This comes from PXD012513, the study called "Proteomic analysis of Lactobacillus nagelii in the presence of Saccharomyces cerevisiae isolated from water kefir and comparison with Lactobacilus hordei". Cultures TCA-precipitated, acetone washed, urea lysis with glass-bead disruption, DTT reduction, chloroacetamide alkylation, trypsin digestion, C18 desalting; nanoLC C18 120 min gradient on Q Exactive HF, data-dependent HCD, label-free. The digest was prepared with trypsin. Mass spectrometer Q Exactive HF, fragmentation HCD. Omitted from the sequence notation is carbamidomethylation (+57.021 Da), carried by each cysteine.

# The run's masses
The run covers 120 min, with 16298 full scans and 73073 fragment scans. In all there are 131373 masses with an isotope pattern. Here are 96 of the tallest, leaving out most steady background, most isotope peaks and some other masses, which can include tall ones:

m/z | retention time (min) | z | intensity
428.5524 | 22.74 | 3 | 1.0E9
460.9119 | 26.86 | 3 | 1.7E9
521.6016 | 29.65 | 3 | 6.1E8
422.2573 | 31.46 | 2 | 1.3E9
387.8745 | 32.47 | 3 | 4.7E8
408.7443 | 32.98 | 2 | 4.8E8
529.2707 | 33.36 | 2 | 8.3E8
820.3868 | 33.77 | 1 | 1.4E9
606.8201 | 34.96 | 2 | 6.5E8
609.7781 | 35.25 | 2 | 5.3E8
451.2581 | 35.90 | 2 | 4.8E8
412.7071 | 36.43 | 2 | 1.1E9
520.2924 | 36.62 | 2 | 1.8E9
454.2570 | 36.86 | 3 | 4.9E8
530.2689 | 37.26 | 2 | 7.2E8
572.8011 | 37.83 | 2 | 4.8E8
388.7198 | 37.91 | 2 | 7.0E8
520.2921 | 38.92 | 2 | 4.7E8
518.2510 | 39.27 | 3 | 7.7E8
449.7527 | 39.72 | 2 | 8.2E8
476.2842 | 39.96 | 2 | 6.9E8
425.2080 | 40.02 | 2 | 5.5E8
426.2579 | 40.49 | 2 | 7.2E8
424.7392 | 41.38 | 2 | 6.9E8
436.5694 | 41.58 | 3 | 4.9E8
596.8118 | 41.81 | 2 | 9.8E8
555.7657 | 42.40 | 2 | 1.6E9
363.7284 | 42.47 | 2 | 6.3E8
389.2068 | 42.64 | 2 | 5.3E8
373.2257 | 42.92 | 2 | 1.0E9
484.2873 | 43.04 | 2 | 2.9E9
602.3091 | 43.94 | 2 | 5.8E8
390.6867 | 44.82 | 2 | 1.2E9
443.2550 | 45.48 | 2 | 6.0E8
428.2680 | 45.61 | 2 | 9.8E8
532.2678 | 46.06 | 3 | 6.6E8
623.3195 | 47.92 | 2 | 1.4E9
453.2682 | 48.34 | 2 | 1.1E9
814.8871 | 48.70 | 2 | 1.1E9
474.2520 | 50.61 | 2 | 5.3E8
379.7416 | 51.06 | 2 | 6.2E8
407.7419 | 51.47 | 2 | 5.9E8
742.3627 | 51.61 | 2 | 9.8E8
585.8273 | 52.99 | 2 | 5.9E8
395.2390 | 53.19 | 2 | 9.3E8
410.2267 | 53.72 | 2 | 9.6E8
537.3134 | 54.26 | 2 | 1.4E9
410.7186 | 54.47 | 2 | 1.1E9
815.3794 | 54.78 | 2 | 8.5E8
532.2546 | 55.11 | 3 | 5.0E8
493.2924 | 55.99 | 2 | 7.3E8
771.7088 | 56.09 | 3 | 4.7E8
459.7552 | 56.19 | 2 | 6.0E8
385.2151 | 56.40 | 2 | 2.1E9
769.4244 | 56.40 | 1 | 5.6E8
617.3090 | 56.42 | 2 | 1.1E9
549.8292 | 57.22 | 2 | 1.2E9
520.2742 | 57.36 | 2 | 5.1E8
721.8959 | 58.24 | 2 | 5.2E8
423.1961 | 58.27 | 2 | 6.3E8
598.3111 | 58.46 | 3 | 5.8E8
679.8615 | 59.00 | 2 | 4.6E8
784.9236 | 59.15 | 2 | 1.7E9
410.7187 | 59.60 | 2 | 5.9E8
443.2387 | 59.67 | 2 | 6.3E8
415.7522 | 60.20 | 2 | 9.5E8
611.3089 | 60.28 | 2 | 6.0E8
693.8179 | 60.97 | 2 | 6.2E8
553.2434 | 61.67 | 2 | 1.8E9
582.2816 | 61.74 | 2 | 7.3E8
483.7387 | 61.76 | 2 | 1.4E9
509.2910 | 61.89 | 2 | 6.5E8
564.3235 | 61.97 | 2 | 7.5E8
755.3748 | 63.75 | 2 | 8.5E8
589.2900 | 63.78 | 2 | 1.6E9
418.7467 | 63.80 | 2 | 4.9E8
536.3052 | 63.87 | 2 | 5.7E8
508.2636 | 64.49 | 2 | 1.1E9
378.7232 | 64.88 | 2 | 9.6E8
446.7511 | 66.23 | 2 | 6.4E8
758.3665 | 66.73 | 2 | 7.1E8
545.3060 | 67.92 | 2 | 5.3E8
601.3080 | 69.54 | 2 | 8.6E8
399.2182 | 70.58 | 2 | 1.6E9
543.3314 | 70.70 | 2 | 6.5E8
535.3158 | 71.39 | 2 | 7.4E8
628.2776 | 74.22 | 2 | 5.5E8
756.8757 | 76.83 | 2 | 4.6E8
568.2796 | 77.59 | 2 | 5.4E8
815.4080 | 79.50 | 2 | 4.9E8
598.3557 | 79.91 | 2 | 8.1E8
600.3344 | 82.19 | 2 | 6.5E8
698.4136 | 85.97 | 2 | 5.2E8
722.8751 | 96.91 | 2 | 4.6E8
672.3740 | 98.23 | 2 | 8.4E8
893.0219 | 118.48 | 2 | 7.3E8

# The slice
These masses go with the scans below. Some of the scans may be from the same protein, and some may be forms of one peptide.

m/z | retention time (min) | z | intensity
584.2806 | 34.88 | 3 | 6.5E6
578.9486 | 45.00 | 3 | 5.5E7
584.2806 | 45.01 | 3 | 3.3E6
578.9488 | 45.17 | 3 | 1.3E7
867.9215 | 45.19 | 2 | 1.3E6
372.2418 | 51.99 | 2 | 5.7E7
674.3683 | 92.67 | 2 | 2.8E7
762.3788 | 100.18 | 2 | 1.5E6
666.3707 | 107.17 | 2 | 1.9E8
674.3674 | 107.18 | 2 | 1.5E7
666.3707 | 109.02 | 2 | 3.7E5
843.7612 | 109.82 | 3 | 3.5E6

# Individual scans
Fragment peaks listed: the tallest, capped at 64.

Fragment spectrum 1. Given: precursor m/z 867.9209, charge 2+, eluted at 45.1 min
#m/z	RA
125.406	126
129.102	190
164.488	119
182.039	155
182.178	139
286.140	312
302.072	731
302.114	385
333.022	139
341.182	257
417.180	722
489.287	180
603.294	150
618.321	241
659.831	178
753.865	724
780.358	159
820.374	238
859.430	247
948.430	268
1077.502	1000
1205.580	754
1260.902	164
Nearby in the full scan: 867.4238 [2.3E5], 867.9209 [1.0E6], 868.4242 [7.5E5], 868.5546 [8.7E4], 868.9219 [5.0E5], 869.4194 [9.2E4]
Matched peaks:
489.287	y_4
618.321	y_5 +E
820.374	y_7 +SD
948.430	y_8 +Q
1077.502	y_9 +E
1205.580	y_10 +K
603.294	y_10++
659.831	y_11++ +I
753.865	y_13++ +GM
286.140	b_3 +LDG
417.180	b_4 +M
Match: LDGMIKEQSDEVQSR
Confidence: very strong, 99%

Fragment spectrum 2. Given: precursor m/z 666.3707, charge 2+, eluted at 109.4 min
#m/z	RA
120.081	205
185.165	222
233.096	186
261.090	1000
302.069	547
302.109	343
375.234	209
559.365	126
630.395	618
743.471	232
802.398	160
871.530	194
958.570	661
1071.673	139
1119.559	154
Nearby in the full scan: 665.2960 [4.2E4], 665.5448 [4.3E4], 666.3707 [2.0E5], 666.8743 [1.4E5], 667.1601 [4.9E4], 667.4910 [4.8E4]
Matched peaks:
375.234	y_3 +ISR
559.365	y_5 +AI
630.395	y_6 +A
743.471	y_7 +L
871.530	y_8 +Q
958.570	y_9 +S
1071.673	y_10 +I
261.090	b_2 +ME
233.096	a_2
Match: MEISQLAAIISR
Confidence: very strong, 99%

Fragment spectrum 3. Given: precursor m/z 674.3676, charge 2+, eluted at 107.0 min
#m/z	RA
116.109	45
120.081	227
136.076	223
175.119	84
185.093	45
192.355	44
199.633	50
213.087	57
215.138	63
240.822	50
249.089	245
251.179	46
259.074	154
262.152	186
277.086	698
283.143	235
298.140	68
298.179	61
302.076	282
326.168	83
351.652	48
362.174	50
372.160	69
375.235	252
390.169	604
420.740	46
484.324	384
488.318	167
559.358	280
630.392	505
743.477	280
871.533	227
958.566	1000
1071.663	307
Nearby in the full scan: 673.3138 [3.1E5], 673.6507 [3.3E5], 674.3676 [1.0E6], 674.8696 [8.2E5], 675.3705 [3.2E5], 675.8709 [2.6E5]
Against scan 2, this peptide measures about 15.99 Da heavier. The peaks in common include scan 2's y_3, y_5, y_6, y_7, y_8, y_9 and y_10. Moved by the same mass: that scan's b_2 to 277.086.
Matched peaks:
175.119	y_1 +R
262.152	y_2 +S
375.235	y_3 +I
488.318	y_4 +I
559.358	y_5 +A
630.392	y_6 +A
743.477	y_7 +L
871.533	y_8 +Q
958.566	y_9 +S
1071.663	y_10 +I
277.086	b_2 +M(+15.99)E
390.169	b_3 +I
213.087	b_2-CH4SO
259.074	b_2-H2O
326.168	b_3-CH4SO
372.160	b_3-H2O
249.089	a_2
362.174	a_3
Match: M(+15.99)EISQLAAIISR
Confidence: very strong, 99%

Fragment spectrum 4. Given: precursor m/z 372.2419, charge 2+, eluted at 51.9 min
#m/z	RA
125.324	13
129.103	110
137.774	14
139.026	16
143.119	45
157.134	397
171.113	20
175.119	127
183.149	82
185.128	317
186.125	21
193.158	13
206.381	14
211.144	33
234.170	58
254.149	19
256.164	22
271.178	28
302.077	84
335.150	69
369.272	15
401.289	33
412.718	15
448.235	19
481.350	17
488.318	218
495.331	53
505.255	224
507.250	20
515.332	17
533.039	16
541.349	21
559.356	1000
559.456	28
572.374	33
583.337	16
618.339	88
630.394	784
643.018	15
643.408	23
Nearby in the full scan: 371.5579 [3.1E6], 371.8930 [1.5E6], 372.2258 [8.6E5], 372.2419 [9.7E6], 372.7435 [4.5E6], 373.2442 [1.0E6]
Relative to scan 3, the neutral mass is about 604.25 Da lighter. Recurring here: that scan's y_1, y_4, y_5 and y_6.
Matched peaks:
175.119	y_1 +R
488.318	y_4 +IIS
559.356	y_5 +A
630.394	y_6 +A
185.128	b_2 +LA
256.164	b_3 +A
541.349	y_5-H2O
271.178	y_5-H2O++
157.134	a_2
Match: LAAIISR
Confidence: strong, 90%
Likely also present: VGKPILGICR (3+), giving y_2 335.150, y_3 448.235, b_5 495.331, y_4 505.255, y_5 618.339

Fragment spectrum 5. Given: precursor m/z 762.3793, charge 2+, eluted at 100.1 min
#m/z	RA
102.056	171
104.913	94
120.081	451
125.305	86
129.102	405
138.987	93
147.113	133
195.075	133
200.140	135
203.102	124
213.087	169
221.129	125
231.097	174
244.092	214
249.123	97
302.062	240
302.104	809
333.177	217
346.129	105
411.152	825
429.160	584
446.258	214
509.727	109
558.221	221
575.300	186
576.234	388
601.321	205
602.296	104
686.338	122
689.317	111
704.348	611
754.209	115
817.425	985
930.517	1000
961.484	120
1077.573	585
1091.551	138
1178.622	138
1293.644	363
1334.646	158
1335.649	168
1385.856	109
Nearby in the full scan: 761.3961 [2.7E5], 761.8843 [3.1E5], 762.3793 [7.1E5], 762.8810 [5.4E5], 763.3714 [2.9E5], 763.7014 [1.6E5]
Matched peaks:
147.113	y_1 +K
333.177	y_3 +AD
446.258	y_4 +L
575.300	y_5 +E
704.348	y_6 +E
817.425	y_7 +L
930.517	y_8 +I
1077.573	y_9 +F
1178.622	y_10 +T
1293.644	y_11 +D
231.097	b_2 +ET
346.129	b_3 +D
129.102	y_1-H2O
686.338	y_6-H2O
213.087	b_2-H2O
429.160	b_4-H2O
576.234	b_5-H2O
689.317	b_6-H2O
102.056	a_1
203.102	a_2
221.129	int TF-CO
249.123	int TF
120.081	imm F
Match: ETDTFILEELADK
Confidence: very strong, 99%

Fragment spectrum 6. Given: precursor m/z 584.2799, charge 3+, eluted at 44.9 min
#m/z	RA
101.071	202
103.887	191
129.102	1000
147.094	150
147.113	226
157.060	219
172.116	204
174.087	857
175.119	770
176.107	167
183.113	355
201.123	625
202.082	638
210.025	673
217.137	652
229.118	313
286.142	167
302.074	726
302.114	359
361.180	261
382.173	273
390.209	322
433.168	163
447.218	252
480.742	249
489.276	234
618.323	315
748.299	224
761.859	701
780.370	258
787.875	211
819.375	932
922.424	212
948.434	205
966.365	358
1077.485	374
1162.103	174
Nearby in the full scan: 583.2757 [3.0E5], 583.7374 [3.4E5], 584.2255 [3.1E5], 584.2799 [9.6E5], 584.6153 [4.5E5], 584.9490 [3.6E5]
Compared with scan 1, this peptide measures about 15.99 Da heavier. Shared peaks include that scan's b_3, y_4, y_5, y_8 and y_9. Shifted by that mass, divided by the ion's charge: scan 1's b_4 to 433.168, y_13++ to 761.859.
Matched peaks:
175.119	y_1 +R
390.209	y_3 +QS
489.276	y_4 +V
618.323	y_5 +E
948.434	y_8 +QSD
1077.485	y_9 +E
761.859	y_13++
819.375	y_14++ +D
229.118	b_2 +LD
286.142	b_3 +G
433.168	b_4 +M(+15.99)
201.123	a_2
101.071	imm Q
Match: LDGM(+15.99)IKEQSDEVQSR
Confidence: very strong, 99%

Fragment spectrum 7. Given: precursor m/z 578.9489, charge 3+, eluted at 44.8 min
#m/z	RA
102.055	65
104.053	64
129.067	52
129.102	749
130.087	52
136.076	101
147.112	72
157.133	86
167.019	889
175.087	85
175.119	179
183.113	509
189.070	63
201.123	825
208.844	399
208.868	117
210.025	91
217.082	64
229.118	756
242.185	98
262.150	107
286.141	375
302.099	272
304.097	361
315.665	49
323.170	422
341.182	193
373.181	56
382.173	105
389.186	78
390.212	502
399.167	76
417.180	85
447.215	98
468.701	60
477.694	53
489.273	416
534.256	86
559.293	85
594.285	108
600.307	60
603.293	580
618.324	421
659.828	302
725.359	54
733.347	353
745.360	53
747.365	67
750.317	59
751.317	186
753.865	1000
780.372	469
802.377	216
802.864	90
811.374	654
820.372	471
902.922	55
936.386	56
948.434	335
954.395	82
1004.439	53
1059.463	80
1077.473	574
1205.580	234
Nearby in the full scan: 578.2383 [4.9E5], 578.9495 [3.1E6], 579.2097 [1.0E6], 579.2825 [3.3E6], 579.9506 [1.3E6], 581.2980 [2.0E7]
The same neutral mass as scan 1, at another charge and at about the same time. The peaks in common include that scan's b_4, y_5, y_7, y_8, y_10, y_10++, y_11++ and y_13++.
Matched peaks:
175.119	y_1 +R
262.150	y_2 +S
390.212	y_3 +Q
489.273	y_4 +V
618.324	y_5 +E
733.347	y_6 +D
820.372	y_7 +S
948.434	y_8 +Q
1077.473	y_9 +E
1205.580	y_10 +K
603.293	y_10++
659.828	y_11++ +I
725.359	y_12++ +M
753.865	y_13++ +G
811.374	y_14++ +D
229.118	b_2 +LD
286.141	b_3 +G
417.180	b_4 +M
373.181	y_3-NH3
600.307	y_5-H2O
802.377	y_7-H2O
1059.463	y_9-H2O
594.285	y_10-H2O++
745.360	y_13-NH3++
802.864	y_14-NH3++
399.167	b_4-H2O
201.123	a_2
389.186	a_4
189.070	int GM
242.185	int IK
304.097	int DGM
102.055	imm E
104.053	imm M
Match: LDGMIKEQSDEVQSR
Confidence: very strong, 99%

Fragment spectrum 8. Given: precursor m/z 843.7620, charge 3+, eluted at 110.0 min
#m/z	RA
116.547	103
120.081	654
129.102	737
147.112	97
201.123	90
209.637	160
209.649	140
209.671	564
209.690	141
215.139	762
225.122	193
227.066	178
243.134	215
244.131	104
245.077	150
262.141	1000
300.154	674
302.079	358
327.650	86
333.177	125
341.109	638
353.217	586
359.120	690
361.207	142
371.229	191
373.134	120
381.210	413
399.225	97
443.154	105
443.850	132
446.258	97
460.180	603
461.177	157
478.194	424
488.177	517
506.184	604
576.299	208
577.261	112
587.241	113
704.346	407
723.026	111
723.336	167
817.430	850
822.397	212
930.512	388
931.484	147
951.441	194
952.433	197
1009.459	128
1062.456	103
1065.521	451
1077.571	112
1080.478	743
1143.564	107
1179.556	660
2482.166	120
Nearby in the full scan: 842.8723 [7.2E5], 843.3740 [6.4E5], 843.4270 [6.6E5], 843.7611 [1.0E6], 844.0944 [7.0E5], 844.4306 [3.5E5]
Matched peaks:
147.112	y_1 +K
262.141	y_2 +D
333.177	y_3 +A
446.258	y_4 +L
704.346	y_6 +EE
817.430	y_7 +L
930.512	y_8 +I
1077.571	y_9 +F
1065.521	y_18++
1143.564	y_20++ +GV
243.134	b_2 +EL
300.154	b_3 +G
399.225	b_4 +V
129.102	y_1-H2O
244.131	y_2-H2O
225.122	b_2-H2O
381.210	b_4-H2O
215.139	a_2
371.229	a_4
120.081	imm F
Match: ELGVISYDKETDTFILEELADK via the M+1 peak
Confidence: very strong, 99%

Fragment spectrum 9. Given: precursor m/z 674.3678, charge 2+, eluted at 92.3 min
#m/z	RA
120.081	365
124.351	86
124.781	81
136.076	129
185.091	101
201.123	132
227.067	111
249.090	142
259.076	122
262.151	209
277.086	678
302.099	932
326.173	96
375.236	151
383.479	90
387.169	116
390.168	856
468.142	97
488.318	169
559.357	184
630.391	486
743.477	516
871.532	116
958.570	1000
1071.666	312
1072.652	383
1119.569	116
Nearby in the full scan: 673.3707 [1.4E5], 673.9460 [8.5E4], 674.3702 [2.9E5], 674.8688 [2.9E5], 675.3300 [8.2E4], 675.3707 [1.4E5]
Same precursor as scan 3, but 15 min earlier. Recurring here: scan 3's y_3, y_4, y_5, y_6, y_7, y_8, y_9 and y_10.
Matched peaks:
262.151	y_2 +SR
375.236	y_3 +I
488.318	y_4 +I
559.357	y_5 +A
630.391	y_6 +A
743.477	y_7 +L
871.532	y_8 +Q
958.570	y_9 +S
1071.666	y_10 +I
277.086	b_2 +M(+15.99)E
390.168	b_3 +I
259.076	b_2-H2O
326.173	b_3-CH4SO
249.090	a_2
201.123	int IS
Match: M(+15.99)EISQLAAIISR
Confidence: very strong, 99%

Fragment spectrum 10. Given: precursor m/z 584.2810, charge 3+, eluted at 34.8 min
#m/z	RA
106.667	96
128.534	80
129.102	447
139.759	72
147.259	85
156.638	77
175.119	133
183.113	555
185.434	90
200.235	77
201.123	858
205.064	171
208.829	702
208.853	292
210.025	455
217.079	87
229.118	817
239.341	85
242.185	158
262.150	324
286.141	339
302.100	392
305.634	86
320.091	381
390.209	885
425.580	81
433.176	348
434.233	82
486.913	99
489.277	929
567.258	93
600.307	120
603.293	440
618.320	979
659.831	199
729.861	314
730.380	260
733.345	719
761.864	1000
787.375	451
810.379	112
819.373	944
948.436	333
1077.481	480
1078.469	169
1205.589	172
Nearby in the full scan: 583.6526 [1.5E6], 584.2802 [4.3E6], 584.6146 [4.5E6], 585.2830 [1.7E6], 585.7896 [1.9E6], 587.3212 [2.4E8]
Same precursor as scan 6, but 10 min earlier. Recurring here: that scan's y_1, y_3, y_4, y_5, y_8, y_9, y_13++ and y_14++.
Matched peaks:
175.119	y_1 +R
262.150	y_2 +S
390.209	y_3 +Q
489.277	y_4 +V
618.320	y_5 +E
733.345	y_6 +D
948.436	y_8 +QS
1077.481	y_9 +E
1205.589	y_10 +K
603.293	y_10++
659.831	y_11++ +I
761.864	y_13++ +GM(+15.99)
819.373	y_14++ +D
229.118	b_2 +LD
286.141	b_3 +G
433.176	b_4 +M(+15.99)
567.258	b_10++
600.307	y_5-H2O
729.861	y_13-CH4SO++
787.375	y_14-CH4SO++
810.379	y_14-H2O++
201.123	a_2
205.064	int GM(+15.99)
242.185	int IK
320.091	int DGM(+15.99)
Match: LDGM(+15.99)IKEQSDEVQSR
Confidence: very strong, 99%

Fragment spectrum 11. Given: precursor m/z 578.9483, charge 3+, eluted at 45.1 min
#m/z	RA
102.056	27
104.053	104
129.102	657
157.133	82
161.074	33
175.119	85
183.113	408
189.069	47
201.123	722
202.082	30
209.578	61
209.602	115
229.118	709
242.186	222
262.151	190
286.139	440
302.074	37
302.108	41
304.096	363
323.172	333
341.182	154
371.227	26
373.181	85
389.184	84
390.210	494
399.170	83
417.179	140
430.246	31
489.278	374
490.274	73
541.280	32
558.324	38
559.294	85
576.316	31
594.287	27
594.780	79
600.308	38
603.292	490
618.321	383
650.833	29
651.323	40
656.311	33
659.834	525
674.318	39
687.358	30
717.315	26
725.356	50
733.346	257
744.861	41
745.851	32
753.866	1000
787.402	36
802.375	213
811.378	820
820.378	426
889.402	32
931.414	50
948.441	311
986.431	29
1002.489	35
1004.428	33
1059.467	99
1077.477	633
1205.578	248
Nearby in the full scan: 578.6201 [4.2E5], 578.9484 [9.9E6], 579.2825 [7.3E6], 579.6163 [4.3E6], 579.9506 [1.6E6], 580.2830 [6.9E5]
The same precursor as scan 7 and at about the same time. Shared peaks include that scan's y_8, y_9, y_10, y_10++, y_11++, y_12++, y_13++ and y_14++.
Matched peaks:
175.119	y_1 +R
262.151	y_2 +S
390.210	y_3 +Q
489.278	y_4 +V
618.321	y_5 +E
733.346	y_6 +D
820.378	y_7 +S
948.441	y_8 +Q
1077.477	y_9 +E
1205.578	y_10 +K
603.292	y_10++
659.834	y_11++ +I
725.356	y_12++ +M
753.866	y_13++ +G
811.378	y_14++ +D
229.118	b_2 +LD
286.139	b_3 +G
417.179	b_4 +M
787.402	b_7 +IKE
1002.489	b_9 +QS
373.181	y_3-NH3
600.308	y_5-H2O
802.375	y_7-H2O
931.414	y_8-NH3
1059.467	y_9-H2O
594.287	y_10-H2O++
594.780	y_10-NH3++
650.833	y_11-H2O++
651.323	y_11-NH3++
744.861	y_13-H2O++
399.170	b_4-H2O
201.123	a_2
389.184	a_4
161.074	int GM-CO
189.069	int GM
242.186	int IK
304.096	int DGM
371.227	int IKE
430.246	int GMIK
102.056	imm E
104.053	imm M
Match: LDGMIKEQSDEVQSR
Confidence: very strong, 99%

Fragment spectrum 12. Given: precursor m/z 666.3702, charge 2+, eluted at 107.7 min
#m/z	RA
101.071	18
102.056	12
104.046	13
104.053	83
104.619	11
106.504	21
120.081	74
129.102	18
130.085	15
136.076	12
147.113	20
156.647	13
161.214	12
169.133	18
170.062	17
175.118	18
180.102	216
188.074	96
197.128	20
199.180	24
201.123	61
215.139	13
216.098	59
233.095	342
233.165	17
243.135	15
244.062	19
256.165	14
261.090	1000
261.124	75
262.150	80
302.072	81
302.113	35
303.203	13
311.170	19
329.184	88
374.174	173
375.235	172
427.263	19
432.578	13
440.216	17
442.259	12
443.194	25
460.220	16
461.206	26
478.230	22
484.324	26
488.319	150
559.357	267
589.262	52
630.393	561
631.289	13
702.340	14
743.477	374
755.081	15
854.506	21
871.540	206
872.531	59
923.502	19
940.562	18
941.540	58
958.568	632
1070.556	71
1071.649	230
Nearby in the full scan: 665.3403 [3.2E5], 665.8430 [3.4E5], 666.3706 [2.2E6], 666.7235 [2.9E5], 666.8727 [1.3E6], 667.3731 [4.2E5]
The same precursor as scan 2, but 2 min earlier. Shared peaks include scan 2's b_2, y_3, y_5, y_6, y_7, y_8, y_9 and y_10.
Matched peaks:
175.118	y_1 +R
262.150	y_2 +S
375.235	y_3 +I
488.319	y_4 +I
559.357	y_5 +A
630.393	y_6 +A
743.477	y_7 +L
871.540	y_8 +Q
958.568	y_9 +S
1071.649	y_10 +I
261.090	b_2 +ME
374.174	b_3 +I
461.206	b_4 +S
589.262	b_5 +Q
854.506	y_8-NH3
427.263	y_8-H2O++
940.562	y_9-H2O
941.540	y_9-NH3
443.194	b_4-H2O
233.095	a_2
201.123	int IS
215.139	int EI-CO
216.098	int SQ
243.135	int EI
256.165	int LAA
311.170	int ISQ-H2O
329.184	int ISQ
101.071	imm Q
102.056	imm E
104.053	imm M
Match: MEISQLAAIISR
Confidence: very strong, 99%

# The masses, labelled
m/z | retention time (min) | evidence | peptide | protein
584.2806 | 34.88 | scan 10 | LDGM(+15.99)IKEQSDEVQSR | DUF1797 domain-containing protein (A0A3Q8CDX0)
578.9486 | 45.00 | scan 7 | LDGMIKEQSDEVQSR | DUF1797 domain-containing protein (A0A3Q8CDX0)
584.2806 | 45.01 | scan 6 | LDGM(+15.99)IKEQSDEVQSR | DUF1797 domain-containing protein (A0A3Q8CDX0)
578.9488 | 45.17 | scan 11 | LDGMIKEQSDEVQSR | DUF1797 domain-containing protein (A0A3Q8CDX0)
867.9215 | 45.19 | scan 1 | LDGMIKEQSDEVQSR | DUF1797 domain-containing protein (A0A3Q8CDX0)
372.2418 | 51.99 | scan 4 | LAAIISR | DUF1797 domain-containing protein (A0A3Q8CDX0)
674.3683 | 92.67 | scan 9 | M(+15.99)EISQLAAIISR | DUF1797 domain-containing protein (A0A3Q8CDX0)
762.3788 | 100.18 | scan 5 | ETDTFILEELADK | DUF1797 domain-containing protein (A0A3Q8CDX0)
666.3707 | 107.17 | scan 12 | MEISQLAAIISR | DUF1797 domain-containing protein (A0A3Q8CDX0)
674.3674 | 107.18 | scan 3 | M(+15.99)EISQLAAIISR | DUF1797 domain-containing protein (A0A3Q8CDX0)
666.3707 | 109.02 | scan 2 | MEISQLAAIISR | DUF1797 domain-containing protein (A0A3Q8CDX0)
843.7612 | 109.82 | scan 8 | ELGVISYDKETDTFILEELADK via the M+1 peak | DUF1797 domain-containing protein (A0A3Q8CDX0)

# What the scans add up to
- Scans 1, 2, 3, 4, 5, 6, 7, 8, 9, 10, 11 and 12: 5 peptides of DUF1797 domain-containing protein (BSQ49_08725, A0A3Q8CDX0, Liquorilactobacillus hordei). These scans cover residues 1-27 and 35-56 of its 77 residues.